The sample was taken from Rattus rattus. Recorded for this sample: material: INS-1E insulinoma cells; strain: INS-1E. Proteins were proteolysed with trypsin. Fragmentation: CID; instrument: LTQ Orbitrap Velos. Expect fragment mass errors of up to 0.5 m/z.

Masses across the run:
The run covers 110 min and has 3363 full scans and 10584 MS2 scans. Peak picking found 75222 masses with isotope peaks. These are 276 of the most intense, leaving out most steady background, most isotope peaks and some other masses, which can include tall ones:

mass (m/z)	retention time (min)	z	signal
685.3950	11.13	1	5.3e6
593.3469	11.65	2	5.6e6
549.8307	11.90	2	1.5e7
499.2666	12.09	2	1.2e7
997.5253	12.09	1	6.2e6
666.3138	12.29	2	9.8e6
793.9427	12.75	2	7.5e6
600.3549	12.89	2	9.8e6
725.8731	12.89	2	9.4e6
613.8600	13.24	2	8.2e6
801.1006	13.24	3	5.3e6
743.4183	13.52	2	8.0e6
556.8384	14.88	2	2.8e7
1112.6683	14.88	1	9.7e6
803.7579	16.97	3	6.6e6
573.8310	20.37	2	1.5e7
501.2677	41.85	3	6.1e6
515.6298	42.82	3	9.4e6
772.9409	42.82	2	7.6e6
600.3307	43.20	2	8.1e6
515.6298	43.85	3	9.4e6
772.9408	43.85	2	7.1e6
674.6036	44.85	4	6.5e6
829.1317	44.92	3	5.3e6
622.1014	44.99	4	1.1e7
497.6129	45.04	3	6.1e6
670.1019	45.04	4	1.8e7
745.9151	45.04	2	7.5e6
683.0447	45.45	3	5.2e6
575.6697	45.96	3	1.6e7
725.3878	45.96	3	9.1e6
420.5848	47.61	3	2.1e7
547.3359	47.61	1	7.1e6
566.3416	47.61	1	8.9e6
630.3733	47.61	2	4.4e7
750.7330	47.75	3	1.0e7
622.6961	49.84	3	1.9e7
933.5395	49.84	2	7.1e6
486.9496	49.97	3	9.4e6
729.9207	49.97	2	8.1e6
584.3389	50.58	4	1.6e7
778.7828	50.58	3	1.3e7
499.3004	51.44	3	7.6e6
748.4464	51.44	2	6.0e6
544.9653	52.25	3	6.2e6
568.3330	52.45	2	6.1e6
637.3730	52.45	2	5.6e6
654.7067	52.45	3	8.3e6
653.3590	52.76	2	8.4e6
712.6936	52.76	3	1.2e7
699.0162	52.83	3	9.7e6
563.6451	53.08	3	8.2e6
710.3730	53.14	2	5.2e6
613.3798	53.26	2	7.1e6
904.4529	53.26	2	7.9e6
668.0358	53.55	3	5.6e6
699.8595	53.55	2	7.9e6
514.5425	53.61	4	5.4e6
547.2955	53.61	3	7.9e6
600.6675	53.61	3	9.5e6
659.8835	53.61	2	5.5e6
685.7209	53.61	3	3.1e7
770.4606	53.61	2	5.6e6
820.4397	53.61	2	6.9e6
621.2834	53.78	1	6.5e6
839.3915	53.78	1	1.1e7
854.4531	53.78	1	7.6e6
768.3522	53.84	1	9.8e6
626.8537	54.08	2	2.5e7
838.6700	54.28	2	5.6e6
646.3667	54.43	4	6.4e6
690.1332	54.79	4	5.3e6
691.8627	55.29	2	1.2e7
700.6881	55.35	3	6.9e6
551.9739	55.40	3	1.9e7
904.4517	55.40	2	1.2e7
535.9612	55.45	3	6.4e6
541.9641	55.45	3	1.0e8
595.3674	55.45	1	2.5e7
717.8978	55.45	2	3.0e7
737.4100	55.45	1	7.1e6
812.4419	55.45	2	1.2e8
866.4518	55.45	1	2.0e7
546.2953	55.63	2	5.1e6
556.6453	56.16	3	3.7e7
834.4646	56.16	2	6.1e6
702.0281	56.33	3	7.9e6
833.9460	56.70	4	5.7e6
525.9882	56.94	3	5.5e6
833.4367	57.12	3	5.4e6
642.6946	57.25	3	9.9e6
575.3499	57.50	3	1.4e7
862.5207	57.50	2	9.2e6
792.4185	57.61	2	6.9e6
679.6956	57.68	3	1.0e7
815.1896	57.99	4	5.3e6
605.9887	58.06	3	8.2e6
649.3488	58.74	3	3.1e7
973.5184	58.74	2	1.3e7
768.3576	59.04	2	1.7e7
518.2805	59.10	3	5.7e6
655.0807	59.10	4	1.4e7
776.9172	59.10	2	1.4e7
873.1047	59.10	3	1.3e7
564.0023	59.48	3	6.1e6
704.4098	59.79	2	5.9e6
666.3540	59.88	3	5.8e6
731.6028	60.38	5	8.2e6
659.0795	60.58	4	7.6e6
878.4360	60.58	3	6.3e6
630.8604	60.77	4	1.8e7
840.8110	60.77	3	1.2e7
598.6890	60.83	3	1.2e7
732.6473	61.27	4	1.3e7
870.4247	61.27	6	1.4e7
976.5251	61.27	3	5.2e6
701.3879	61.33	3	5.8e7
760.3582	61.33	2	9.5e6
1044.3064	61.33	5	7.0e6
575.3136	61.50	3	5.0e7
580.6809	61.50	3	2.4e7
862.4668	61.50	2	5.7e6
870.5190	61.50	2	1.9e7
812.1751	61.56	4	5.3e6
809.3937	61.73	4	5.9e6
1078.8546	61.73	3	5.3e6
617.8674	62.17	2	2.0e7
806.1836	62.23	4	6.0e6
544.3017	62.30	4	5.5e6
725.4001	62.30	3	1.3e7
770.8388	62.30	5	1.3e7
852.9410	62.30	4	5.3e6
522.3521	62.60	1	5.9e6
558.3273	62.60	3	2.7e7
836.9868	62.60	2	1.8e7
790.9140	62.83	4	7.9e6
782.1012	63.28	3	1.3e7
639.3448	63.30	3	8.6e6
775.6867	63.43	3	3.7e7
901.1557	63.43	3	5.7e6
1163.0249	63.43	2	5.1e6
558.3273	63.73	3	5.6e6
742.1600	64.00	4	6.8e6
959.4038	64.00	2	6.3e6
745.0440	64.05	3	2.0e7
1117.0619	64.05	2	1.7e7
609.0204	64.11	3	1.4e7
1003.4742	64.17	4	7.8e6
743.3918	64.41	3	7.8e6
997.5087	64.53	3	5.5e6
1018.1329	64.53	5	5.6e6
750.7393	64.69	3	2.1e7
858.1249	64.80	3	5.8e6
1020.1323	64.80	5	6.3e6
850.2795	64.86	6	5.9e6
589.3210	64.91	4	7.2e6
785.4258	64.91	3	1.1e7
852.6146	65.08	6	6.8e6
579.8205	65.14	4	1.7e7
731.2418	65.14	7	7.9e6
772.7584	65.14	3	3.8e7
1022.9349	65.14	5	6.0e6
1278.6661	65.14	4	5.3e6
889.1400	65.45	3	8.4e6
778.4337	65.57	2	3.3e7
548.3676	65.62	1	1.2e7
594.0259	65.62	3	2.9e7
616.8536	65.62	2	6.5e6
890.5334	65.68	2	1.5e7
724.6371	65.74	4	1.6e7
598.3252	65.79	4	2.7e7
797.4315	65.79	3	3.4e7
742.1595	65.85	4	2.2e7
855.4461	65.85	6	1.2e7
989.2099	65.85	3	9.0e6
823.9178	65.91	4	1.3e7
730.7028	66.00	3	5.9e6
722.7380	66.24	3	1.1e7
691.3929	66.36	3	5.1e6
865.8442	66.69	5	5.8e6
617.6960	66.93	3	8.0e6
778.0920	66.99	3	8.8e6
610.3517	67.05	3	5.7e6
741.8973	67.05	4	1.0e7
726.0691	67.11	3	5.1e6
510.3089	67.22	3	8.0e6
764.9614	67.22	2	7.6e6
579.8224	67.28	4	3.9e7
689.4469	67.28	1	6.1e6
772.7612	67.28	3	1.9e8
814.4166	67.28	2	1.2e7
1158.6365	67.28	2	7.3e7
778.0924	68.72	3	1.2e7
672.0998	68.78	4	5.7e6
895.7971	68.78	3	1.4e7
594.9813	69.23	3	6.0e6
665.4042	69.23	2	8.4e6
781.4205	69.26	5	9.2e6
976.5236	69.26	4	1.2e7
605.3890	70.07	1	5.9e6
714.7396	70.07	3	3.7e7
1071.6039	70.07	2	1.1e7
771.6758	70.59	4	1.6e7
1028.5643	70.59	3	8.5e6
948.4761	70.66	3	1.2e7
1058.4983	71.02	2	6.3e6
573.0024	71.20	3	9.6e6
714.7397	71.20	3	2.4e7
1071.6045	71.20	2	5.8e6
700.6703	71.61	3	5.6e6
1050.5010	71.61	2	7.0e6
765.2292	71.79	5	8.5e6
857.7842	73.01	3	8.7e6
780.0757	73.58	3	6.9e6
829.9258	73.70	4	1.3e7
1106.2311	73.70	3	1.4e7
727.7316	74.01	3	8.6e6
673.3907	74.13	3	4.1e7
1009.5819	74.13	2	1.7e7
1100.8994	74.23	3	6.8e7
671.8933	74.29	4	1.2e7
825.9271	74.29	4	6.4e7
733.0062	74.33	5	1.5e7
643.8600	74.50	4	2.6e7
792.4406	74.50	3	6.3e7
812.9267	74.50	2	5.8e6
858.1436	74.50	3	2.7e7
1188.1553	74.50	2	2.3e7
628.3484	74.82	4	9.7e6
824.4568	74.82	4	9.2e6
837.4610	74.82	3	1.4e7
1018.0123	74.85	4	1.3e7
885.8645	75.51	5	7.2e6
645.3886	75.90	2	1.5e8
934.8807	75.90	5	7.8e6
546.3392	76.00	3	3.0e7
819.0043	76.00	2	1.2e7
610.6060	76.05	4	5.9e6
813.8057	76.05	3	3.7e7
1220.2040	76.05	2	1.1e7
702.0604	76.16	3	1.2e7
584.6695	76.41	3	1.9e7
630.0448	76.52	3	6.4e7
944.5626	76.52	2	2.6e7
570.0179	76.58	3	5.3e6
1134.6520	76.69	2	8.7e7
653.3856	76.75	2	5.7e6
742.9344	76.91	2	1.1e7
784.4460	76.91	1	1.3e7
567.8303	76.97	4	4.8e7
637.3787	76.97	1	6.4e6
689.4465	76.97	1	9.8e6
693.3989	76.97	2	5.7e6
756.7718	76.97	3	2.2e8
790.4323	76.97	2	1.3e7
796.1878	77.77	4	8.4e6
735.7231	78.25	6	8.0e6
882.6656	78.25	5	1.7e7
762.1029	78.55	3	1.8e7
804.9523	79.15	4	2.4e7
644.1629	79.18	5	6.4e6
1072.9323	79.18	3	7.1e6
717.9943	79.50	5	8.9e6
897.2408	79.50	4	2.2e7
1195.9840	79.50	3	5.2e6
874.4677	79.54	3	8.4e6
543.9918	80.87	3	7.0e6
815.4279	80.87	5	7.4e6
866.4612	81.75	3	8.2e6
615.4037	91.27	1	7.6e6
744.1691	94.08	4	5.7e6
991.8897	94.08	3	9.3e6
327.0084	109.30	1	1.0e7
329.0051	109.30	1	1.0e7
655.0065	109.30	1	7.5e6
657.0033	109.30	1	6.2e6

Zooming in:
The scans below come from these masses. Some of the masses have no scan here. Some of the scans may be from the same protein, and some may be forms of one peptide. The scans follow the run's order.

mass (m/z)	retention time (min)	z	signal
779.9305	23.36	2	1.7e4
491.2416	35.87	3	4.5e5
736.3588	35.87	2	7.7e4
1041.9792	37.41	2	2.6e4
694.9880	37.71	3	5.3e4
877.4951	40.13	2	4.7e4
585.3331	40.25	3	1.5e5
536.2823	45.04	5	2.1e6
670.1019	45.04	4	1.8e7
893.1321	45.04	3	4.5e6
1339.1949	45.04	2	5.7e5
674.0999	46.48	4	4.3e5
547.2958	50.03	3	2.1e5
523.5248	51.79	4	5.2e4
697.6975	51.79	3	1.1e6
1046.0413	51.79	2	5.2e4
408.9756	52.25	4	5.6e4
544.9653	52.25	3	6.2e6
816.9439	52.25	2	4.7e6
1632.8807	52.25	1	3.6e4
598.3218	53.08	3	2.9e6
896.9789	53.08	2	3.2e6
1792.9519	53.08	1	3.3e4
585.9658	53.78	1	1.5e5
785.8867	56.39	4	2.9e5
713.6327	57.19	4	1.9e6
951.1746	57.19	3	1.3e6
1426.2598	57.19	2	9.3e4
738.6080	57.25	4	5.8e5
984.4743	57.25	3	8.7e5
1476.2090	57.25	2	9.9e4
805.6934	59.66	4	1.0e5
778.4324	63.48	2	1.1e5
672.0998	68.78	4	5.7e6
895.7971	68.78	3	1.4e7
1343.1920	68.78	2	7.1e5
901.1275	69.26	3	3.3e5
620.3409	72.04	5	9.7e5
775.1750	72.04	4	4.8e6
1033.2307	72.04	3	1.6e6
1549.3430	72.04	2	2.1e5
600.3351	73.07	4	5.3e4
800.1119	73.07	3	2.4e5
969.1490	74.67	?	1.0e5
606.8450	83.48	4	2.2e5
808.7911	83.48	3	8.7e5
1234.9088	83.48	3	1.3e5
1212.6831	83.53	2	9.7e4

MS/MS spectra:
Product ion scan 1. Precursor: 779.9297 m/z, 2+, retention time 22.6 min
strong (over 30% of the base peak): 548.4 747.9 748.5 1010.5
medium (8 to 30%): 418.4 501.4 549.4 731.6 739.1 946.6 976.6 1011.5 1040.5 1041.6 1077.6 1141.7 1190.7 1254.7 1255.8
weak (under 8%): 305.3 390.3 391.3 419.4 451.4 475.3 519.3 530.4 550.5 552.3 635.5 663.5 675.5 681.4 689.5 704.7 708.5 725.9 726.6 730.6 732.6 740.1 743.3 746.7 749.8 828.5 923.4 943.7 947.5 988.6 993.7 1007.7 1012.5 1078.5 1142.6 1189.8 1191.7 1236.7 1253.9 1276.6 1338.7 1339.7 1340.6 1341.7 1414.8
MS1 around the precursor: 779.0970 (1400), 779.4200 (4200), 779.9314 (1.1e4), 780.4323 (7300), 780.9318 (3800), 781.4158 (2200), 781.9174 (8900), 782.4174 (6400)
Peptide call: [iTRAQ8plex]-LTPDM[Oxidation]ETK[iTRAQ8plex] [0.90]
Marked peaks: [(390.3, "a1"), (418.4, "b1"), (419.4, "b1 iso1"), (451.4, "y1"), (501.4, "b2-H2O"), (519.3, "b2"), (552.3, "y2"), (663.5, "y3-H2O"), (681.4, "y3"), (731.6, "b4"), (732.6, "b4 iso1"), (828.5, "y4"), (943.7, "y5"), (1007.7, "b6"), (1040.5, "y6"), (1041.6, "y6 iso1"), (1141.7, "y7"), (1142.6, "y7 iso1")]

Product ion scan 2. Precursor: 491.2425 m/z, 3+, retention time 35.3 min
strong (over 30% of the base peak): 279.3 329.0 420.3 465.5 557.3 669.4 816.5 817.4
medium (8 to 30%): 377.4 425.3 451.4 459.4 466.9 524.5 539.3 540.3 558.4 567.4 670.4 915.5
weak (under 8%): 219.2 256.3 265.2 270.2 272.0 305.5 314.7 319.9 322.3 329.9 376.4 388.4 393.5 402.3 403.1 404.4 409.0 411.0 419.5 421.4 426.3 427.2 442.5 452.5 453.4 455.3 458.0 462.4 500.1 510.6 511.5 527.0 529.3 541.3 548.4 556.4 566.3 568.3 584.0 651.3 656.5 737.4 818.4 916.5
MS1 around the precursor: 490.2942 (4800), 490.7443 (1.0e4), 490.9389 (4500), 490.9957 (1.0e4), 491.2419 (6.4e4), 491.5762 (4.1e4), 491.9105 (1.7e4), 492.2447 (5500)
Peptide call: [iTRAQ8plex]-DHVFEDSYR [0.99]
Marked peaks: [(279.3, "b2^2"), (329.0, "b3^2"), (402.3, "b4^2"), (420.3, "b1"), (421.4, "b1 iso1"), (425.3, "y3"), (426.3, "y3 iso1"), (466.9, "b5^2"), (524.5, "b6^2"), (527.0, "y8^2"), (539.3, "b2-H2O"), (540.3, "y4"), (541.3, "y4 iso1"), (557.3, "b2"), (558.4, "b2 iso1"), (656.5, "b3"), (669.4, "y5"), (670.4, "y5 iso1"), (816.5, "y6"), (817.4, "y6 iso1"), (915.5, "y7"), (916.5, "y7 iso1")]

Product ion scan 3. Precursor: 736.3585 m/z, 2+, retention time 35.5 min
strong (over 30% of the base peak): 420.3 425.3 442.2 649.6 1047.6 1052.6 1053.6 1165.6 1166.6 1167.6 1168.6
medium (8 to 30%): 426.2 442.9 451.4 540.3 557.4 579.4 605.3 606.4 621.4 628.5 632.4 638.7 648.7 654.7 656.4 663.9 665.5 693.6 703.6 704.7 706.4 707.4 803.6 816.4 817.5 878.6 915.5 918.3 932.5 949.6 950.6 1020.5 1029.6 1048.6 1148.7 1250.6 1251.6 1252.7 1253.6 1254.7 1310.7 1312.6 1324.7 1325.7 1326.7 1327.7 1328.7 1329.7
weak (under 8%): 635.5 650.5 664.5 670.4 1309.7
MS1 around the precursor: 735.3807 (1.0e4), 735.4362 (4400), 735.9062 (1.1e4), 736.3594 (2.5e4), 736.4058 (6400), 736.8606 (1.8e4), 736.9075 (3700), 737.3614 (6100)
Same neutral mass as scan 2, at another charge and at about the same time. The peaks in common include scan 2's b1, b2, b3, y3, y4, y6 and y7.
Peptide call: [iTRAQ8plex]-DHVFEDSYR [0.99]
Marked peaks: [(420.3, "b1"), (425.3, "y3"), (426.2, "y3 iso1"), (540.3, "y4"), (557.4, "b2"), (628.5, "a3"), (649.6, "b8^2"), (656.4, "b3"), (803.6, "b4"), (816.4, "y6"), (817.5, "y6 iso1"), (915.5, "y7"), (932.5, "b5"), (1029.6, "b6-H2O"), (1047.6, "b6"), (1048.6, "b6 iso1"), (1052.6, "y8"), (1053.6, "y8 iso1")]

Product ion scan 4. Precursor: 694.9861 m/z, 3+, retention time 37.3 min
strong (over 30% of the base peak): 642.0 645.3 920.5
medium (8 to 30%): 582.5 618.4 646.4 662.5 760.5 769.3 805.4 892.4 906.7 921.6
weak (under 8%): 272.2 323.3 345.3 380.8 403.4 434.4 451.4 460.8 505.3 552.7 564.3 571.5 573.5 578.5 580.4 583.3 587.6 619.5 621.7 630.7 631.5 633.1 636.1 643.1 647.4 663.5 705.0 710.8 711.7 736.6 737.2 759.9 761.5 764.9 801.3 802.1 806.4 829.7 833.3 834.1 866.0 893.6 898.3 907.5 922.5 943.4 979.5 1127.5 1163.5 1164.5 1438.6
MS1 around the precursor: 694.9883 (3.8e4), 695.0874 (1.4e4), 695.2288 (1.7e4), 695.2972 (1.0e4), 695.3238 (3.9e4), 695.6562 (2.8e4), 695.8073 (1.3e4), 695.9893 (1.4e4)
Peptide call: [iTRAQ8plex]-EALAAC[Carbamidomethyl]PSSSC[Carbamidomethyl]PEM[Oxidation]PR [0.99]
Marked peaks: [(272.2, "y2"), (323.3, "y5^2"), (434.4, "b1"), (505.3, "b2"), (582.5, "y10^2"), (618.4, "b3"), (619.5, "b3 iso1"), (645.3, "y5"), (646.4, "y5 iso1"), (662.5, "y11^2"), (760.5, "b5"), (761.5, "b5 iso1"), (805.4, "y6"), (806.4, "y6 iso1"), (892.4, "y7"), (893.6, "y7 iso1"), (906.7, "b14^2"), (920.5, "b6"), (921.6, "b6 iso1"), (979.5, "y8"), (1163.5, "y10"), (1164.5, "y10 iso1"), (1438.6, "b11")]

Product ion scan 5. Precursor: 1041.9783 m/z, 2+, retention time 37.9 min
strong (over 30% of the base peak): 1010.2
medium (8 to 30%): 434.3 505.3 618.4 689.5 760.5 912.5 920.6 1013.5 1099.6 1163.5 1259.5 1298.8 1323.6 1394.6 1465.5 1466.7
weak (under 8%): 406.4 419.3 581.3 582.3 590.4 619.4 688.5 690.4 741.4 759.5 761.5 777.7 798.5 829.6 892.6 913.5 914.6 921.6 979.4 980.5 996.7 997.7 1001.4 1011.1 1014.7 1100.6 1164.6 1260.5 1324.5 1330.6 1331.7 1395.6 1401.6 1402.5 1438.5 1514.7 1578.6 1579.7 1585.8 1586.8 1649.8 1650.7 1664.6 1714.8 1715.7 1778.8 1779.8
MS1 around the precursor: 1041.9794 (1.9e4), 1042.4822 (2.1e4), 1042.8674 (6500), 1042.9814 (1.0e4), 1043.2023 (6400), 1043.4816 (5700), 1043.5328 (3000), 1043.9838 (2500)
The same neutral mass as scan 4, at another charge. Recurring here: that scan's b1, b2, b3, b5, b6, y8 and y10.
Peptide call: [iTRAQ8plex]-EALAAC[Carbamidomethyl]PSSSC[Carbamidomethyl]PEM[Oxidation]PR [0.99]
Marked peaks: [(406.4, "a1"), (419.3, "y3"), (434.3, "b1"), (505.3, "b2"), (590.4, "a3"), (618.4, "b3"), (619.4, "b3 iso1"), (689.5, "b4"), (690.4, "b4 iso1"), (760.5, "b5"), (761.5, "b5 iso1"), (920.6, "b6"), (921.6, "b6 iso1"), (979.4, "y8"), (1163.5, "y10"), (1164.6, "y10 iso1"), (1323.6, "y11"), (1324.5, "y11 iso1"), (1394.6, "y12"), (1395.6, "y12 iso1"), (1465.5, "y13"), (1466.7, "y13 iso1"), (1578.6, "y14"), (1579.7, "y14 iso1"), (1649.8, "y15"), (1650.7, "y15 iso1")]

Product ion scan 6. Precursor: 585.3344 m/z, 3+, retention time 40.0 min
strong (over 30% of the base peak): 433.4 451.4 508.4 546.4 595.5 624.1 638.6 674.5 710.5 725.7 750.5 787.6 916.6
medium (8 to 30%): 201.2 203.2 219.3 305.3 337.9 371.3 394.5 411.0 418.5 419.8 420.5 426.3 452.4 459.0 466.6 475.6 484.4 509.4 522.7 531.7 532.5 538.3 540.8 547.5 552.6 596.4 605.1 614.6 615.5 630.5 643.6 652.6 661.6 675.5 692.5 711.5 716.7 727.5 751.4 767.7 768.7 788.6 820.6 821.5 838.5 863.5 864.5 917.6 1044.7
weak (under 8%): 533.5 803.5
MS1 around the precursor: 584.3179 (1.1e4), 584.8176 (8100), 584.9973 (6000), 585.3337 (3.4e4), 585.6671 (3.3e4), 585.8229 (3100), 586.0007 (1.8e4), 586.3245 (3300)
Peptide call: [iTRAQ8plex]-QIQLEQDSGK[iTRAQ8plex] [0.99]
Marked peaks: [(419.8, "y5^2"), (433.4, "b1"), (451.4, "y1"), (452.4, "y1 iso1"), (459.0, "b5^2"), (484.4, "y6^2"), (508.4, "y2"), (509.4, "y2 iso1"), (546.4, "b2"), (547.5, "b2 iso1"), (595.5, "y3"), (596.4, "y3 iso1"), (605.1, "y8^2"), (624.1, "b8^2"), (643.6, "b9-H2O^2"), (652.6, "b9^2 or y9-H2O^2"), (661.6, "y9^2"), (674.5, "b3"), (675.5, "b3 iso1"), (692.5, "y4-H2O"), (710.5, "y4"), (711.5, "y4 iso1"), (787.6, "b4"), (788.6, "b4 iso1"), (838.5, "y5"), (916.6, "b5"), (917.6, "b5 iso1"), (1044.7, "b6")]

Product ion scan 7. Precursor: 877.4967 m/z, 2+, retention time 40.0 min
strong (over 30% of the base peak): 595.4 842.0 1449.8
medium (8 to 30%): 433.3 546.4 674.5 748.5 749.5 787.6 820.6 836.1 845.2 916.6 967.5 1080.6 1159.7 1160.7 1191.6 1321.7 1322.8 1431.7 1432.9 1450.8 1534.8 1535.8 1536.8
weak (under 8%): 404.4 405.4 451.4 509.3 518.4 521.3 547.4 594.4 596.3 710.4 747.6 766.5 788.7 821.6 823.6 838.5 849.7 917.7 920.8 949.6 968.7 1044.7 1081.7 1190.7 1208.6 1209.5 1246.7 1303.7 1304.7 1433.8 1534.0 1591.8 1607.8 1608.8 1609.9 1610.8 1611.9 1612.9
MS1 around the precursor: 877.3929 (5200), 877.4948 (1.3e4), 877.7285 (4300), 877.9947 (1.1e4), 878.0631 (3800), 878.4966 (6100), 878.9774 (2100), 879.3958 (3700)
The same neutral mass as scan 6, at another charge and at about the same time. Shared peaks include scan 6's b3, b4, b5, b6, y1, y3, y4 and y5.
Peptide call: [iTRAQ8plex]-QIQLEQDSGK[iTRAQ8plex] [0.99]
Marked peaks: [(405.4, "a1"), (433.3, "b1"), (451.4, "y1"), (518.4, "a2"), (546.4, "b2"), (547.4, "b2 iso1"), (595.4, "y3"), (596.3, "y3 iso1"), (674.5, "b3"), (710.4, "y4"), (787.6, "b4"), (788.7, "b4 iso1"), (838.5, "y5"), (916.6, "b5"), (917.7, "b5 iso1"), (949.6, "y6-H2O"), (967.5, "y6"), (968.7, "y6 iso1"), (1044.7, "b6"), (1080.6, "y7"), (1081.7, "y7 iso1"), (1159.7, "b7"), (1160.7, "b7 iso1"), (1190.7, "y8-H2O"), (1191.6, "y8-NH3"), (1208.6, "y8"), (1209.5, "y8 iso1"), (1246.7, "b8"), (1321.7, "y9"), (1322.8, "y9 iso1")]

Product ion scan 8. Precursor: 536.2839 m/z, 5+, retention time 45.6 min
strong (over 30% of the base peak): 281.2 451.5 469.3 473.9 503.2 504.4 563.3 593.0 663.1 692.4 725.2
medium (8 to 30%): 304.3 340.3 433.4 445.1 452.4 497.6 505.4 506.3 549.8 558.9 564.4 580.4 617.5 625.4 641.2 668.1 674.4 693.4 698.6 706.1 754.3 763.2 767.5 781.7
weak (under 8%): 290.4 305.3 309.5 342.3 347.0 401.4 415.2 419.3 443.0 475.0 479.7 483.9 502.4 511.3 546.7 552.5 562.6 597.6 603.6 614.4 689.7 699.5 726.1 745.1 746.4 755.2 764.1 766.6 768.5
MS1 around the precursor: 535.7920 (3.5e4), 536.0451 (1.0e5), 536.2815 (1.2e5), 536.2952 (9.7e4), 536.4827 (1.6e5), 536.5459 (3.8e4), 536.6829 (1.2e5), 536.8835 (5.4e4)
Peptide call: [iTRAQ8plex]-HESGASIK[iTRAQ8plex]IDEPLEGSEDR [0.95]
Marked peaks: [(419.3, "y3"), (506.3, "y4"), (549.8, "b10^3"), (563.3, "y5"), (593.0, "b11^3"), (663.1, "b13^3"), (674.4, "y6-H2O or y16^3"), (692.4, "y6"), (693.4, "y6 iso1"), (706.1, "b14^3"), (766.6, "b9^2")]

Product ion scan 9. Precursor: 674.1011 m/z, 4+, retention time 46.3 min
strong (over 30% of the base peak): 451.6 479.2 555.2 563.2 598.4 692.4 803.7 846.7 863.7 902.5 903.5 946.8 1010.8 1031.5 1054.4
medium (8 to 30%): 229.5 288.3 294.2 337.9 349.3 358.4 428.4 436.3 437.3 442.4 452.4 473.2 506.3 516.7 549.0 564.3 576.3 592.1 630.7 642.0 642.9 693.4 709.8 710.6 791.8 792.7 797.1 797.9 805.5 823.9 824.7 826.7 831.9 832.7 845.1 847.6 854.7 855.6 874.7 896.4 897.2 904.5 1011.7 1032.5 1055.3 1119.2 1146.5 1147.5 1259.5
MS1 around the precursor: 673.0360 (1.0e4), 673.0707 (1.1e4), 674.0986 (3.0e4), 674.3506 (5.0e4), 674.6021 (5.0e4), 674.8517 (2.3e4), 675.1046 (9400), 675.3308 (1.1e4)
Relative to scan 8, the neutral mass is about 15.99 Da heavier. Shared peaks include scan 8's y4, y5 and y6. Shifted by that mass, divided by the ion's charge: that scan's b10^3 to 555.2, b11^3 to 598.4.
Peptide call: [iTRAQ8plex]-H[Oxidation]ESGASIK[iTRAQ8plex]IDEPLEGSEDR [0.75]; or none of these [0.25]
Marked peaks: [(294.2, "b2^2"), (337.9, "b3^2"), (506.3, "y4"), (516.7, "y9^2 or b9^3"), (555.2, "b10^3"), (563.2, "y5"), (564.3, "y5 iso1"), (598.4, "b11^3"), (630.7, "y11^2 or b12^3"), (692.4, "y6"), (693.4, "y6 iso1"), (805.5, "y7"), (831.9, "b10^2"), (846.7, "y12^2"), (896.4, "b11^2"), (902.5, "y8"), (903.5, "y8 iso1"), (946.8, "y14^2"), (1010.8, "y16^2"), (1031.5, "y9"), (1032.5, "y9 iso1"), (1054.4, "y17^2"), (1146.5, "y10"), (1147.5, "y10 iso1"), (1259.5, "y11")]

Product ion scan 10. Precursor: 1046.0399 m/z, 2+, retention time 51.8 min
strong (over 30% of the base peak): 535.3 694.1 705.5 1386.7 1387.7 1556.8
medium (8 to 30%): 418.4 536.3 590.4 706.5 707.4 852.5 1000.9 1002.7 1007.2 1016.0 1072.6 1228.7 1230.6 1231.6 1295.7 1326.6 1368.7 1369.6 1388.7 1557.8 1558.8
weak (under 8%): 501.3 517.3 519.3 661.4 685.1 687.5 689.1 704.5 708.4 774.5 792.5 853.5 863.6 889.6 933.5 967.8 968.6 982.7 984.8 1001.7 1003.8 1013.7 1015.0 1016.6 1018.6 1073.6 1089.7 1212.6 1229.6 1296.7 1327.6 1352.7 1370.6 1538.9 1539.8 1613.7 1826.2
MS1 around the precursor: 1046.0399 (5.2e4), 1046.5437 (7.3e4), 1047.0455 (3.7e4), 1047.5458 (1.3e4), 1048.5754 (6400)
Peptide call: [iTRAQ8plex]-LTADSPIPERGDLSC[Carbamidomethyl]R [0.99]
Marked peaks: [(418.4, "b1"), (501.3, "b2-H2O"), (517.3, "y4-H2O"), (519.3, "b2"), (535.3, "y4"), (536.3, "y4 iso1"), (590.4, "b3"), (687.5, "b4-H2O"), (694.1, "y12^2"), (705.5, "b4"), (706.5, "b4 iso1"), (774.5, "b5-H2O"), (792.5, "b5"), (863.6, "y7"), (889.6, "b6"), (1002.7, "b7"), (1003.8, "b7 iso1"), (1072.6, "y9-NH3"), (1073.6, "y9-NH3 iso1"), (1089.7, "y9"), (1228.7, "b9"), (1229.6, "b9 iso1"), (1368.7, "y12-H2O"), (1369.6, "y12-NH3"), (1370.6, "y12-NH3 iso1"), (1386.7, "y12"), (1387.7, "y12 iso1"), (1538.9, "b12-H2O"), (1539.8, "b12-NH3"), (1556.8, "b12"), (1557.8, "b12 iso1")]

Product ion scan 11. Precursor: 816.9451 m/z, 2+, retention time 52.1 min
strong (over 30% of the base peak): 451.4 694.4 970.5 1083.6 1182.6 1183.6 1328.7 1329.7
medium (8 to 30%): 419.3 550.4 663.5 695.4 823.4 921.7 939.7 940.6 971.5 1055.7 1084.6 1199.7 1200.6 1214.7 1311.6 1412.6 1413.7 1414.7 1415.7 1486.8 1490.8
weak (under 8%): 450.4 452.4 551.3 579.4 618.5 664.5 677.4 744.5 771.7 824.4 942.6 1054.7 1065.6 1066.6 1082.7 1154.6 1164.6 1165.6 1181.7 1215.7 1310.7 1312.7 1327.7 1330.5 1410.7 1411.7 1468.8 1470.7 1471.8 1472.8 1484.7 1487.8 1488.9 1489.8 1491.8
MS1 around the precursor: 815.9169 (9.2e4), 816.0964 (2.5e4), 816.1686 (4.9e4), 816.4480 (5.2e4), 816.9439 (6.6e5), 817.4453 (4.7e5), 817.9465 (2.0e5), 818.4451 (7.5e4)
Peptide call: [iTRAQ8plex]-NC[Carbamidomethyl]DEFLVK[iTRAQ8plex] [0.99]
Marked peaks: [(419.3, "b1"), (451.4, "y1"), (452.4, "y1 iso1"), (550.4, "y2"), (579.4, "b2"), (663.5, "y3"), (664.5, "y3 iso1"), (677.4, "b3-NH3"), (694.4, "b3"), (695.4, "b3 iso1"), (823.4, "b4"), (824.4, "b4 iso1"), (921.7, "y5-H2O"), (939.7, "y5"), (940.6, "y5 iso1"), (970.5, "b5"), (971.5, "b5 iso1"), (1054.7, "y6"), (1065.6, "b6-H2O"), (1066.6, "b6-NH3"), (1083.6, "b6"), (1084.6, "b6 iso1"), (1154.6, "a7"), (1164.6, "b7-H2O"), (1165.6, "b7-NH3"), (1182.6, "b7"), (1183.6, "b7 iso1"), (1214.7, "y7"), (1215.7, "y7 iso1")]

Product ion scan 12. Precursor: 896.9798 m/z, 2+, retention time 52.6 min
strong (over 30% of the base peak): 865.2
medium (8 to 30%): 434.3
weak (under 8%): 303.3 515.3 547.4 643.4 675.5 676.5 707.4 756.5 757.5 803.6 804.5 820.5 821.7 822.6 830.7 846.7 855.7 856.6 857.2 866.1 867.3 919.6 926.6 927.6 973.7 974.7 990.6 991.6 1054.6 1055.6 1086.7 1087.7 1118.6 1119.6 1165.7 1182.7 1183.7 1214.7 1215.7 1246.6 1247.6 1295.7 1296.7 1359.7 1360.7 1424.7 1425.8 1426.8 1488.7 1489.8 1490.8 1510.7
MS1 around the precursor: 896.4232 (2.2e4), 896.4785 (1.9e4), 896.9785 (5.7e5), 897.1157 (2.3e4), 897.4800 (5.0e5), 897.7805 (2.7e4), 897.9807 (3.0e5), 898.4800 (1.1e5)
Peptide call: [iTRAQ8plex]-ELQQAVLQM[Oxidation]EQR [0.99]
Marked peaks: [(303.3, "y2"), (434.3, "b1"), (547.4, "b2"), (675.5, "b3"), (676.5, "b3 iso1"), (707.4, "y5"), (803.6, "b4"), (804.5, "b4 iso1"), (820.5, "y6"), (856.6, "b5-H2O"), (973.7, "b6"), (974.7, "b6 iso1"), (990.6, "y8"), (991.6, "y8 iso1"), (1086.7, "b7"), (1087.7, "b7 iso1"), (1118.6, "y9"), (1119.6, "y9 iso1"), (1214.7, "b8"), (1215.7, "b8 iso1"), (1246.6, "y10"), (1247.6, "y10 iso1"), (1359.7, "y11"), (1360.7, "y11 iso1")]

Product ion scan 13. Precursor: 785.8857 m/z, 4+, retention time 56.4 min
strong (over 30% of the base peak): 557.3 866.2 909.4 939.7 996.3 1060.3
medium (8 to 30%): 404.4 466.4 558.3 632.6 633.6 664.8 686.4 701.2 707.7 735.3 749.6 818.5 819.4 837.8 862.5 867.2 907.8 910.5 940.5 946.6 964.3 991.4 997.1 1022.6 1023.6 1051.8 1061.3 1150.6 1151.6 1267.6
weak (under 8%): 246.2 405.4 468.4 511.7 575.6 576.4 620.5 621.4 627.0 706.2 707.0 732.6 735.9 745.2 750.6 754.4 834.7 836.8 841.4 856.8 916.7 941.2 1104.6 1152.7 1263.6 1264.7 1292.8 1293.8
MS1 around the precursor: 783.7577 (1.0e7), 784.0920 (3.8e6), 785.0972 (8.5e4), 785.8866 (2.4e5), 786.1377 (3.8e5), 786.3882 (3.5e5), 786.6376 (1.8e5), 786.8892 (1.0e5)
Peptide call: [iTRAQ8plex]-VTDEC[Carbamidomethyl]IQIMGGM[Dioxidation]GFM[Oxidation]K[iTRAQ8plex]EPGVER [0.50]; or [iTRAQ8plex]-VTDEC[Carbamidomethyl]IQIM[Oxidation]GGMGFM[Dioxidation]K[iTRAQ8plex]EPGVER [0.25]; or [iTRAQ8plex]-VTDEC[Carbamidomethyl]IQIM[Oxidation]GGM[Dioxidation]GFMK[iTRAQ8plex]EPGVER [0.15]
Marked peaks for the first candidate: [(404.4, "b1"), (405.4, "b1 iso1"), (557.3, "y5"), (558.3, "y5 iso1"), (620.5, "b3"), (632.6, "b8^2"), (686.4, "y6"), (749.6, "b4"), (750.6, "b4 iso1"), (909.4, "b5"), (910.5, "b5 iso1"), (939.7, "y14^2"), (996.3, "y15^2"), (1022.6, "b6"), (1023.6, "b6 iso1"), (1060.3, "y16^2"), (1150.6, "b7"), (1151.6, "b7 iso1"), (1292.8, "b17^2")]

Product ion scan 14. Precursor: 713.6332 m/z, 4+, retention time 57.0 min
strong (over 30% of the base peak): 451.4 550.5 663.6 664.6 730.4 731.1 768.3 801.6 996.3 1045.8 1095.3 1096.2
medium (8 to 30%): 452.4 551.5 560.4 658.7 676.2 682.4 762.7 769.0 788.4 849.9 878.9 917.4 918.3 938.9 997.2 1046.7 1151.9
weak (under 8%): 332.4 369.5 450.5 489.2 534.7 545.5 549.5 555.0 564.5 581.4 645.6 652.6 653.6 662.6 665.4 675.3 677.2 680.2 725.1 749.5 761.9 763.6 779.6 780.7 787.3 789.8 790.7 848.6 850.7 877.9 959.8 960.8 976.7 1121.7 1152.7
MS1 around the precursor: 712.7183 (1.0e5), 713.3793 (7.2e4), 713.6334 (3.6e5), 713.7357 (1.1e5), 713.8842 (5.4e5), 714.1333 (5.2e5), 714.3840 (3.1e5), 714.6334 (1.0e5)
Peptide call: [iTRAQ8plex]-EM[Oxidation]PAVQLDTQHM[Oxidation]GTDVVIVK[iTRAQ8plex] [0.99]
Marked peaks: [(332.4, "y3^2"), (451.4, "y1"), (452.4, "y1 iso1"), (550.5, "y2"), (551.5, "y2 iso1"), (581.4, "b2"), (645.6, "y3-H2O"), (663.6, "y3"), (749.5, "b4"), (762.7, "y4"), (763.6, "y4 iso1"), (848.6, "b5"), (878.9, "b13-H2O^2"), (938.9, "y14^2 or b14^2"), (996.3, "b15^2"), (1045.8, "b16^2"), (1095.3, "b17^2"), (1151.9, "b18^2")]

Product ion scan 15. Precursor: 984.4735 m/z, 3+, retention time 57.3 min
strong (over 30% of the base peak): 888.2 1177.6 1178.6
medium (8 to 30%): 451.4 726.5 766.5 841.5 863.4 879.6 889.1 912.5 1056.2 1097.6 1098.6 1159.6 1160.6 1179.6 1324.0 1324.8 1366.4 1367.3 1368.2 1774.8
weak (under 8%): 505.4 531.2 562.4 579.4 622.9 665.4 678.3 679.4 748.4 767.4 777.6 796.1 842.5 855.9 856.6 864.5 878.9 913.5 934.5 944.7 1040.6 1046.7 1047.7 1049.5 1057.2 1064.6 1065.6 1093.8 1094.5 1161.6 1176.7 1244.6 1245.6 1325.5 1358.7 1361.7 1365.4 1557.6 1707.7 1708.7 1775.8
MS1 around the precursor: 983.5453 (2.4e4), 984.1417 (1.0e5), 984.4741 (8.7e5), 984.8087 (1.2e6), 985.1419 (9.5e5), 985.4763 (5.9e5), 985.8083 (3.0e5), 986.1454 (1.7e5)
Peptide call: [iTRAQ8plex]-SLC[Carbamidomethyl]TPNSLPSGC[Carbamidomethyl]EFGQADM[Oxidation]QK[iTRAQ8plex] [0.99]
Marked peaks: [(451.4, "y1"), (505.4, "b2"), (562.4, "y2-NH3"), (579.4, "y2"), (622.9, "y8^2"), (665.4, "b3"), (726.5, "y3"), (748.4, "b4-H2O"), (766.5, "b4"), (796.1, "y11^2"), (841.5, "y4"), (842.5, "y4 iso1"), (863.4, "b5"), (864.5, "b5 iso1"), (888.2, "y13^2"), (912.5, "y5"), (913.5, "y5 iso1"), (944.7, "y14^2"), (1040.6, "y6"), (1056.2, "b17^2"), (1064.6, "b7"), (1065.6, "b7 iso1"), (1093.8, "y17^2"), (1097.6, "y7"), (1098.6, "y7 iso1"), (1159.6, "b8-H2O"), (1177.6, "b8"), (1178.6, "b8 iso1"), (1244.6, "y8"), (1245.6, "y8 iso1"), (1361.7, "b10"), (1774.8, "y13"), (1775.8, "y13 iso1")]

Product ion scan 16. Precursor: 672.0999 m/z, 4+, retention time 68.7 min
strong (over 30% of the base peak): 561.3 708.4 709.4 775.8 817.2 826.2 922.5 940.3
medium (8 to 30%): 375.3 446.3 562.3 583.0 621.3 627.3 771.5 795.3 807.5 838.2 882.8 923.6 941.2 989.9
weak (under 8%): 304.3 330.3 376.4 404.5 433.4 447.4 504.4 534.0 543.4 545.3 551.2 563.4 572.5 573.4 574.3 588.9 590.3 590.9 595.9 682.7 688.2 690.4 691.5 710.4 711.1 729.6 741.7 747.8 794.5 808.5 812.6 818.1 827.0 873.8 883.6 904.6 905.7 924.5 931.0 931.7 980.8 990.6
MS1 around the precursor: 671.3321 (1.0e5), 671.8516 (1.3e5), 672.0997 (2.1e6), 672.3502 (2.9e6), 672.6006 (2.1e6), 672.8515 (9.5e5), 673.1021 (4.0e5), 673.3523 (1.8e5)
Peptide call: [iTRAQ8plex]-QAPQTVHLPSGETLDVFDAAER [0.99]
Marked peaks: [(304.3, "y2"), (375.3, "y3"), (376.4, "y3 iso1"), (433.4, "b1"), (446.3, "y4"), (447.4, "y4 iso1"), (504.4, "b2"), (543.4, "y5-H2O"), (561.3, "y5"), (562.3, "y5 iso1"), (690.4, "y6-H2O"), (691.5, "y6-H2O iso1"), (708.4, "y6"), (709.4, "y6 iso1"), (729.6, "b4"), (775.8, "b12^2"), (807.5, "y7"), (808.5, "y7 iso1"), (812.6, "b5-H2O"), (817.2, "b13-H2O^2"), (826.2, "b13^2"), (882.8, "b14^2"), (904.6, "y8-H2O"), (905.7, "y8-H2O iso1"), (922.5, "y8"), (923.6, "y8 iso1"), (940.3, "b15^2"), (989.9, "b16^2")]

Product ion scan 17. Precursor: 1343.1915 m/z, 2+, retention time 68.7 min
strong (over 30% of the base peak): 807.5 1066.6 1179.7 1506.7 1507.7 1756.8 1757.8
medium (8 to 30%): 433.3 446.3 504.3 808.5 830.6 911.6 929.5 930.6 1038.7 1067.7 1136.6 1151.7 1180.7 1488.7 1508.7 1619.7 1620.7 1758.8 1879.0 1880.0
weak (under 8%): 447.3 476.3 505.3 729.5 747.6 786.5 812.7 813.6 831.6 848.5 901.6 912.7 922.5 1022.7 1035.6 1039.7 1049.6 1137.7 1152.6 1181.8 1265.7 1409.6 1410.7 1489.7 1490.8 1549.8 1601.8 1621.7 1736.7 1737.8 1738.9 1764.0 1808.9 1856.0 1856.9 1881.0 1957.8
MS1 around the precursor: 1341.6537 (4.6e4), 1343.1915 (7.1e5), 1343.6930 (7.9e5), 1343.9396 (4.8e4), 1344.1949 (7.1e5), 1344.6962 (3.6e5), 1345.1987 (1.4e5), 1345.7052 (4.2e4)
Same neutral mass as scan 16, at another charge and at about the same time. Recurring here: scan 16's b1, b2, b4, y4, y7 and y8.
Peptide call: [iTRAQ8plex]-QAPQTVHLPSGETLDVFDAAER [0.99]
Marked peaks: [(433.3, "b1"), (446.3, "y4"), (447.3, "y4 iso1"), (476.3, "a2"), (504.3, "b2"), (505.3, "b2 iso1"), (729.5, "b4"), (807.5, "y7"), (808.5, "y7 iso1"), (830.6, "b5"), (831.6, "b5 iso1"), (901.6, "a6"), (911.6, "b6-H2O"), (912.7, "b6-H2O iso1"), (922.5, "y8"), (929.5, "b6"), (930.6, "b6 iso1"), (1035.6, "y9"), (1038.7, "a7"), (1049.6, "b7-NH3"), (1066.6, "b7"), (1067.7, "b7 iso1"), (1136.6, "y10"), (1137.7, "y10 iso1"), (1151.7, "a8"), (1179.7, "b8"), (1180.7, "b8 iso1"), (1265.7, "y11"), (1409.6, "y13"), (1488.7, "y14-H2O"), (1506.7, "y14"), (1507.7, "y14 iso1"), (1549.8, "b12"), (1601.8, "y15-H2O"), (1619.7, "y15"), (1620.7, "y15 iso1"), (1738.9, "y16-H2O"), (1756.8, "y16"), (1757.8, "y16 iso1"), (1764.0, "b14"), (1856.0, "y17"), (1856.9, "y17 iso1"), (1879.0, "b15"), (1880.0, "b15 iso1")]

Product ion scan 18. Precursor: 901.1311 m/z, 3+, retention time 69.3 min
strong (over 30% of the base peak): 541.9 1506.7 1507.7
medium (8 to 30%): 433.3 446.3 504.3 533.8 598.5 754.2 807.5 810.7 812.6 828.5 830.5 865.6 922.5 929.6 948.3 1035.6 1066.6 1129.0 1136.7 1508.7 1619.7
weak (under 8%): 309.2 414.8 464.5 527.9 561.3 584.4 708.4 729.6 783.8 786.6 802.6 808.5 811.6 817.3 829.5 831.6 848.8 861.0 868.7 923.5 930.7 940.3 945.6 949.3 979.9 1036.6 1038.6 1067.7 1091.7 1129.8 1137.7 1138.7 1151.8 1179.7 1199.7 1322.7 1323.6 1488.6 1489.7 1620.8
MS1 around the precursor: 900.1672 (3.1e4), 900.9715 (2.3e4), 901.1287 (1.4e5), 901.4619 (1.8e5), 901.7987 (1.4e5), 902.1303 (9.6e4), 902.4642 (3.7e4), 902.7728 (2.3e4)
Peptide call: not identified

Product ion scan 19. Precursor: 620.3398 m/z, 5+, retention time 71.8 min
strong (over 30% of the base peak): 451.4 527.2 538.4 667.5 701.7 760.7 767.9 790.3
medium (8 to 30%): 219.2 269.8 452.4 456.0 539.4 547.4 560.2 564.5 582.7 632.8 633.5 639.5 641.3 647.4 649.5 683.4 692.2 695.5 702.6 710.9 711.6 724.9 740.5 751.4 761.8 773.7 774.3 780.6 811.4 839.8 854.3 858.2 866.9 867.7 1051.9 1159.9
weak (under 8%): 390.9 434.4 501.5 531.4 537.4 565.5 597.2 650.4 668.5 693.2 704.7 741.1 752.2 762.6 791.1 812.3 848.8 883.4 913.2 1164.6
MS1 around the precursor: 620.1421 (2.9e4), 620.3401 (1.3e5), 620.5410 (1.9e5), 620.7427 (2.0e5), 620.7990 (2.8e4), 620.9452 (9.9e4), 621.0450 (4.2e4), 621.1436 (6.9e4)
Peptide call: [iTRAQ8plex]-ELVDK[iTRAQ8plex]ATNVVM[Oxidation]NYSEIESK[iTRAQ8plex] [0.99]
Marked peaks: [(269.8, "y2^2"), (390.9, "y4^2"), (451.4, "y1"), (452.4, "y1 iso1"), (538.4, "y2"), (539.4, "y2 iso1"), (547.4, "b2"), (649.5, "y3-H2O"), (667.5, "y3"), (668.5, "y3 iso1"), (683.4, "b7^2"), (710.9, "y9^2"), (740.5, "b8^2"), (760.7, "y10^2"), (780.6, "y4"), (790.3, "b9^2"), (839.8, "b10^2"), (866.9, "y12^2"), (913.2, "b11^2"), (1051.9, "b13^2"), (1159.9, "b15^2 or y7")]

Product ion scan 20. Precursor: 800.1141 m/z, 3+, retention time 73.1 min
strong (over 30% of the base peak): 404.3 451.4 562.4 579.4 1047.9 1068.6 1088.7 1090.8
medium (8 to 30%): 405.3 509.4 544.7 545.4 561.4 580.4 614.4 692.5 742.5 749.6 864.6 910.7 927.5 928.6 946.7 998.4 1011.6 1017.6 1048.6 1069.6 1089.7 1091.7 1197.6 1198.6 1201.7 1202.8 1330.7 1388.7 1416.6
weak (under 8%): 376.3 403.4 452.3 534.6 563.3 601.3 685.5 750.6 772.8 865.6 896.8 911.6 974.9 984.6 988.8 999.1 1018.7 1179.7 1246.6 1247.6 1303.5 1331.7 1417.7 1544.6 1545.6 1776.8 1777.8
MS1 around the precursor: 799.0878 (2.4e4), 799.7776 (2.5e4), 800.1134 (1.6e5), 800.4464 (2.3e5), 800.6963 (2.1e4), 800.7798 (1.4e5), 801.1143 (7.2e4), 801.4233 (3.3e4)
Peptide call: [iTRAQ8plex]-VPLQGFAALEGM[Oxidation]N[Deamidated]GIQK[iTRAQ8plex] [0.98]
Marked peaks: [(376.3, "a1"), (404.3, "b1"), (405.3, "b1 iso1"), (451.4, "y1"), (452.3, "y1 iso1"), (509.4, "b7^2"), (544.7, "b8^2"), (561.4, "y2-H2O"), (562.4, "y2-NH3"), (563.3, "y2-NH3 iso1"), (579.4, "y2"), (580.4, "y2 iso1"), (601.3, "b9^2"), (614.4, "b3"), (685.5, "b11-H2O^2"), (692.5, "y3"), (742.5, "b4"), (749.6, "y4"), (750.6, "y4 iso1"), (864.6, "y5"), (865.6, "y5 iso1"), (910.7, "b15^2"), (946.7, "b6"), (998.4, "y16^2"), (1011.6, "y6"), (1017.6, "b7"), (1018.7, "b7 iso1"), (1068.6, "y7"), (1069.6, "y7 iso1"), (1088.7, "b8"), (1089.7, "b8 iso1"), (1179.7, "y8-H2O"), (1197.6, "y8"), (1198.6, "y8 iso1"), (1201.7, "b9"), (1202.8, "b9 iso1"), (1330.7, "b10"), (1331.7, "b10 iso1")]

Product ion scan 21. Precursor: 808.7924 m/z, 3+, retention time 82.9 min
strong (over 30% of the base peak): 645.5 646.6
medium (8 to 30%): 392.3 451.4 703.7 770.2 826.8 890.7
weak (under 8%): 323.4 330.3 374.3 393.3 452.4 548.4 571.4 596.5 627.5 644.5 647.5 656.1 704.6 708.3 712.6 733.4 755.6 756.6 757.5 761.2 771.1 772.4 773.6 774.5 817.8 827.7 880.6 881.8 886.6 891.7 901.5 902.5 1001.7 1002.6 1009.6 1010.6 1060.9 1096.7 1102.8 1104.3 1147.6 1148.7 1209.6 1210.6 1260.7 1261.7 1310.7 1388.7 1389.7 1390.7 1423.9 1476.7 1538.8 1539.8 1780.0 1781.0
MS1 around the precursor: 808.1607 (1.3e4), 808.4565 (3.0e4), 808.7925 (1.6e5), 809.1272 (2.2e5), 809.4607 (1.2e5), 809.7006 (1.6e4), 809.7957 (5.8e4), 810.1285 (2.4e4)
Peptide call: [iTRAQ8plex]-SPPFFESLTLDLQPPK[iTRAQ8plex] [0.99]
Marked peaks: [(323.4, "y3^2"), (392.3, "b1"), (393.3, "b1 iso1"), (451.4, "y1"), (452.4, "y1 iso1"), (548.4, "y2"), (596.5, "b8-H2O^2"), (645.5, "y3"), (646.6, "y3 iso1"), (703.7, "b10-H2O^2"), (712.6, "b10^2"), (756.6, "y4-NH3"), (757.5, "y4-NH3 iso1"), (761.2, "b11-H2O^2"), (770.2, "b11^2"), (773.6, "y4"), (774.5, "y4 iso1"), (826.8, "b12^2"), (880.6, "b5"), (886.6, "y5"), (890.7, "b13^2"), (1001.7, "y6"), (1002.6, "y6 iso1"), (1009.6, "b6"), (1010.6, "b6 iso1"), (1096.7, "b7"), (1209.6, "b8"), (1210.6, "b8 iso1"), (1310.7, "b9"), (1423.9, "b10"), (1538.8, "b11"), (1539.8, "b11 iso1"), (1780.0, "b13"), (1781.0, "b13 iso1")]

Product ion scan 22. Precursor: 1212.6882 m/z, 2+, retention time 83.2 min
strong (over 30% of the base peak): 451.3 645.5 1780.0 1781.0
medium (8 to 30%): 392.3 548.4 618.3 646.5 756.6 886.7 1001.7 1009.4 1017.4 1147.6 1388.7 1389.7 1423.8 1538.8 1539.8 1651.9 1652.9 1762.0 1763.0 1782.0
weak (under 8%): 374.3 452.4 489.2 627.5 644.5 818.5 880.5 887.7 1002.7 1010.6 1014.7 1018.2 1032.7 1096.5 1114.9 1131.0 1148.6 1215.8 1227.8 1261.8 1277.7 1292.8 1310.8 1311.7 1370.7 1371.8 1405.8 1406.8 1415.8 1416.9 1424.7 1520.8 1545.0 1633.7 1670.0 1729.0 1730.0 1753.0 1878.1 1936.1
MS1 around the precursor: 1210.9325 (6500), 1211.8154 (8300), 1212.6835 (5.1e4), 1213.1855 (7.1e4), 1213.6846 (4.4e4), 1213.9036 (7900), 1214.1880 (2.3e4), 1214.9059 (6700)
Same neutral mass as scan 21, at another charge and at about the same time. Recurring here: that scan's b10, b11, b13, y1, y2, y3, y5 and y6.
Peptide call: [iTRAQ8plex]-SPPFFESLTLDLQPPK[iTRAQ8plex] [0.99]
Marked peaks: [(392.3, "b1"), (451.3, "y1"), (452.4, "y1 iso1"), (489.2, "b2"), (548.4, "y2"), (627.5, "y3-H2O"), (645.5, "y3"), (646.5, "y3 iso1"), (756.6, "y4-NH3"), (880.5, "b5"), (886.7, "y5"), (887.7, "y5 iso1"), (1001.7, "y6"), (1002.7, "y6 iso1"), (1009.4, "b6"), (1010.6, "b6 iso1"), (1017.4, "y15^2"), (1096.5, "b7"), (1114.9, "y7"), (1215.8, "y8"), (1292.8, "b9-H2O"), (1311.7, "y9-NH3"), (1405.8, "b10-H2O"), (1415.8, "y10"), (1416.9, "y10 iso1"), (1423.8, "b10"), (1424.7, "b10 iso1"), (1520.8, "b11-H2O"), (1538.8, "b11"), (1539.8, "b11 iso1"), (1545.0, "y11"), (1651.9, "b12"), (1652.9, "b12 iso1"), (1762.0, "b13-H2O"), (1780.0, "b13"), (1781.0, "b13 iso1"), (1936.1, "y14")]

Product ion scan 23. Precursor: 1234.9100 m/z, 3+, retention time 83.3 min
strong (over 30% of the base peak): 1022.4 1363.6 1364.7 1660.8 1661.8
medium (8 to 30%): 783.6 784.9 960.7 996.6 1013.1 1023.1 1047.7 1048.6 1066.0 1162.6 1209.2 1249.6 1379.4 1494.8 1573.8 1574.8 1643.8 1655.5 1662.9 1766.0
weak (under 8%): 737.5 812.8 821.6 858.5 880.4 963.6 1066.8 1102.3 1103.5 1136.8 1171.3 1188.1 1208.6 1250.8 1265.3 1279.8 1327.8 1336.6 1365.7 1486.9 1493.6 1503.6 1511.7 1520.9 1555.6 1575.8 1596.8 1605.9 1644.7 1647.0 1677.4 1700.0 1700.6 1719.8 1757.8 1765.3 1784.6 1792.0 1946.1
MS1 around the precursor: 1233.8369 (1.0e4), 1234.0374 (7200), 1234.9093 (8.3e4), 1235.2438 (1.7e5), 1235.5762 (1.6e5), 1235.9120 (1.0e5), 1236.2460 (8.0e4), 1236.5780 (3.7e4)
Peptide call: [iTRAQ8plex]-C[Carbamidomethyl]SANFW[Dioxidation]FNPLSPPEDC[Carbamidomethyl]VLGQTYTSSLGYR [0.35]; or none of these [0.65]
Marked peaks: [(737.5, "b4"), (783.6, "y7"), (1013.1, "y18-H2O^2"), (1022.4, "y18^2"), (1047.7, "y9"), (1048.6, "y9 iso1"), (1066.0, "y19^2"), (1249.6, "b7"), (1250.8, "b7 iso1"), (1327.8, "y12-H2O"), (1363.6, "b8"), (1379.4, "b21^2"), (1573.8, "b10"), (1574.8, "b10 iso1"), (1643.8, "b11-NH3"), (1644.7, "b11-NH3 iso1"), (1660.8, "b11"), (1661.8, "b11 iso1"), (1719.8, "y15"), (1757.8, "b12"), (1946.1, "y17")]

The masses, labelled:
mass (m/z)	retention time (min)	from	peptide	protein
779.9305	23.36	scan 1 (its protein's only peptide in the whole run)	[iTRAQ8plex]-LTPDM[Oxidation]ETK[iTRAQ8plex]	Ints3 (rests on one peptide)
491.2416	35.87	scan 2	[iTRAQ8plex]-DHVFEDSYR	Huwe1
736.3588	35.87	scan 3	[iTRAQ8plex]-DHVFEDSYR	Huwe1
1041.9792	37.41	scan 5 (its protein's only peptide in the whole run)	[iTRAQ8plex]-EALAAC[Carbamidomethyl]PSSSC[Carbamidomethyl]PEM[Oxidation]PR	Ghdc (rests on one peptide)
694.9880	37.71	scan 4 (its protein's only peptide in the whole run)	[iTRAQ8plex]-EALAAC[Carbamidomethyl]PSSSC[Carbamidomethyl]PEM[Oxidation]PR	Ghdc (rests on one peptide)
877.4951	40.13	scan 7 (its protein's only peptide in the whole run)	[iTRAQ8plex]-QIQLEQDSGK[iTRAQ8plex]	Gatb (rests on one peptide)
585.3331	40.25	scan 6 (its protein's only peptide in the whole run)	[iTRAQ8plex]-QIQLEQDSGK[iTRAQ8plex]	Gatb (rests on one peptide)
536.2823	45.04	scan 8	[iTRAQ8plex]-HESGASIK[iTRAQ8plex]IDEPLEGSEDR	Hnrnpk
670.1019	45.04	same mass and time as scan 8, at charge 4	[iTRAQ8plex]-HESGASIK[iTRAQ8plex]IDEPLEGSEDR	Hnrnpk
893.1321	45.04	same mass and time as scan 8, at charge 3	[iTRAQ8plex]-HESGASIK[iTRAQ8plex]IDEPLEGSEDR	Hnrnpk
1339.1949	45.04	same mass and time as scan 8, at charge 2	[iTRAQ8plex]-HESGASIK[iTRAQ8plex]IDEPLEGSEDR	Hnrnpk
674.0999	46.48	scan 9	[iTRAQ8plex]-H[Oxidation]ESGASIK[iTRAQ8plex]IDEPLEGSEDR (uncertain)	Hnrnpk, if the peptide is right
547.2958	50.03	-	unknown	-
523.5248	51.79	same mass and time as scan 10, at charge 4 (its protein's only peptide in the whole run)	[iTRAQ8plex]-LTADSPIPERGDLSC[Carbamidomethyl]R	Ext2 (rests on one peptide)
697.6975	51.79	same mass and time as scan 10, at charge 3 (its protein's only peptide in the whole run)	[iTRAQ8plex]-LTADSPIPERGDLSC[Carbamidomethyl]R	Ext2 (rests on one peptide)
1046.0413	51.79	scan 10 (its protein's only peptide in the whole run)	[iTRAQ8plex]-LTADSPIPERGDLSC[Carbamidomethyl]R	Ext2 (rests on one peptide)
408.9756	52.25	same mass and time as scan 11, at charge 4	[iTRAQ8plex]-NC[Carbamidomethyl]DEFLVK[iTRAQ8plex]	Aco1
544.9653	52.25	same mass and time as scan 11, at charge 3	[iTRAQ8plex]-NC[Carbamidomethyl]DEFLVK[iTRAQ8plex]	Aco1
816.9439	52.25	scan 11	[iTRAQ8plex]-NC[Carbamidomethyl]DEFLVK[iTRAQ8plex]	Aco1
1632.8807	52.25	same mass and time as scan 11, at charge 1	[iTRAQ8plex]-NC[Carbamidomethyl]DEFLVK[iTRAQ8plex]	Aco1
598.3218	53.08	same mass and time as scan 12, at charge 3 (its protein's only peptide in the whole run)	[iTRAQ8plex]-ELQQAVLQM[Oxidation]EQR	Nucb1 (rests on one peptide)
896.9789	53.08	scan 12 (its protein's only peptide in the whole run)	[iTRAQ8plex]-ELQQAVLQM[Oxidation]EQR	Nucb1 (rests on one peptide)
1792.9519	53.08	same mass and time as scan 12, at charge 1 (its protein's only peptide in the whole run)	[iTRAQ8plex]-ELQQAVLQM[Oxidation]EQR	Nucb1 (rests on one peptide)
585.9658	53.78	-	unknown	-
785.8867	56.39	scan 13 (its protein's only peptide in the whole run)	[iTRAQ8plex]-VTDEC[Carbamidomethyl]IQIMGGM[Dioxidation]GFM[Oxidation]K[iTRAQ8plex]EPGVER (site uncertain)	Acadvl (rests on one peptide)
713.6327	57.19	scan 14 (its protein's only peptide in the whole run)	[iTRAQ8plex]-EM[Oxidation]PAVQLDTQHM[Oxidation]GTDVVIVK[iTRAQ8plex]	Spryd7 (rests on one peptide)
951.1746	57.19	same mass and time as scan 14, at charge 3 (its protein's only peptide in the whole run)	[iTRAQ8plex]-EM[Oxidation]PAVQLDTQHM[Oxidation]GTDVVIVK[iTRAQ8plex]	Spryd7 (rests on one peptide)
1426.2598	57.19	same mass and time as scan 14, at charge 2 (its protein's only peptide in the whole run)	[iTRAQ8plex]-EM[Oxidation]PAVQLDTQHM[Oxidation]GTDVVIVK[iTRAQ8plex]	Spryd7 (rests on one peptide)
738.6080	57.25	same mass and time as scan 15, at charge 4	[iTRAQ8plex]-SLC[Carbamidomethyl]TPNSLPSGC[Carbamidomethyl]EFGQADM[Oxidation]QK[iTRAQ8plex]	Huwe1
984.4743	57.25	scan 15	[iTRAQ8plex]-SLC[Carbamidomethyl]TPNSLPSGC[Carbamidomethyl]EFGQADM[Oxidation]QK[iTRAQ8plex]	Huwe1
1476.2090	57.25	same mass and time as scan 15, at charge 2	[iTRAQ8plex]-SLC[Carbamidomethyl]TPNSLPSGC[Carbamidomethyl]EFGQADM[Oxidation]QK[iTRAQ8plex]	Huwe1
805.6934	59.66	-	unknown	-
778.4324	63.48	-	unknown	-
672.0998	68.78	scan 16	[iTRAQ8plex]-QAPQTVHLPSGETLDVFDAAER	Aco1
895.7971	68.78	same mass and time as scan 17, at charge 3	[iTRAQ8plex]-QAPQTVHLPSGETLDVFDAAER	Aco1
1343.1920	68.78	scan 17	[iTRAQ8plex]-QAPQTVHLPSGETLDVFDAAER	Aco1
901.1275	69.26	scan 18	unknown	-
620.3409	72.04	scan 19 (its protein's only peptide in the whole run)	[iTRAQ8plex]-ELVDK[iTRAQ8plex]ATNVVM[Oxidation]NYSEIESK[iTRAQ8plex]	Clint1 (rests on one peptide)
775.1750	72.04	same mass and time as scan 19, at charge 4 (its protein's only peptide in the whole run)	[iTRAQ8plex]-ELVDK[iTRAQ8plex]ATNVVM[Oxidation]NYSEIESK[iTRAQ8plex]	Clint1 (rests on one peptide)
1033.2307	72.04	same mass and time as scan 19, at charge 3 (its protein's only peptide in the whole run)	[iTRAQ8plex]-ELVDK[iTRAQ8plex]ATNVVM[Oxidation]NYSEIESK[iTRAQ8plex]	Clint1 (rests on one peptide)
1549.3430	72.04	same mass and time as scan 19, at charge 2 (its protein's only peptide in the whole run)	[iTRAQ8plex]-ELVDK[iTRAQ8plex]ATNVVM[Oxidation]NYSEIESK[iTRAQ8plex]	Clint1 (rests on one peptide)
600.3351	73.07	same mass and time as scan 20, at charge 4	[iTRAQ8plex]-VPLQGFAALEGM[Oxidation]N[Deamidated]GIQK[iTRAQ8plex]	Huwe1
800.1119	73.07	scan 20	[iTRAQ8plex]-VPLQGFAALEGM[Oxidation]N[Deamidated]GIQK[iTRAQ8plex]	Huwe1
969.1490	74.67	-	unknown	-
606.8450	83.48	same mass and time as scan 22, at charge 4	[iTRAQ8plex]-SPPFFESLTLDLQPPK[iTRAQ8plex]	Aco1
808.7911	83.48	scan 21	[iTRAQ8plex]-SPPFFESLTLDLQPPK[iTRAQ8plex]	Aco1
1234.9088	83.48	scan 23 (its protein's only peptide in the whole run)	[iTRAQ8plex]-C[Carbamidomethyl]SANFW[Dioxidation]FNPLSPPEDC[Carbamidomethyl]VLGQTYTSSLGYR (only a guess)	Sorcs2, if the peptide is right (rests on one peptide)
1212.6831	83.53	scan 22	[iTRAQ8plex]-SPPFFESLTLDLQPPK[iTRAQ8plex]	Aco1

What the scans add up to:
- Scans 2, 3, 15 and 20: 3 peptides of E3 ubiquitin-protein ligase HUWE1 (Huwe1, P51593, Rattus norvegicus). These scans cover residues 1029-1049, 4104-4112 and 4386-4402 of its 4454 residues.
- Scans 11, 16, 17, 21 and 22: 3 peptides of Cytoplasmic aconitate hydratase (Aco1, Q63270, Rattus norvegicus). These scans cover residues 49-56, 645-660 and 737-758 of its 889 residues.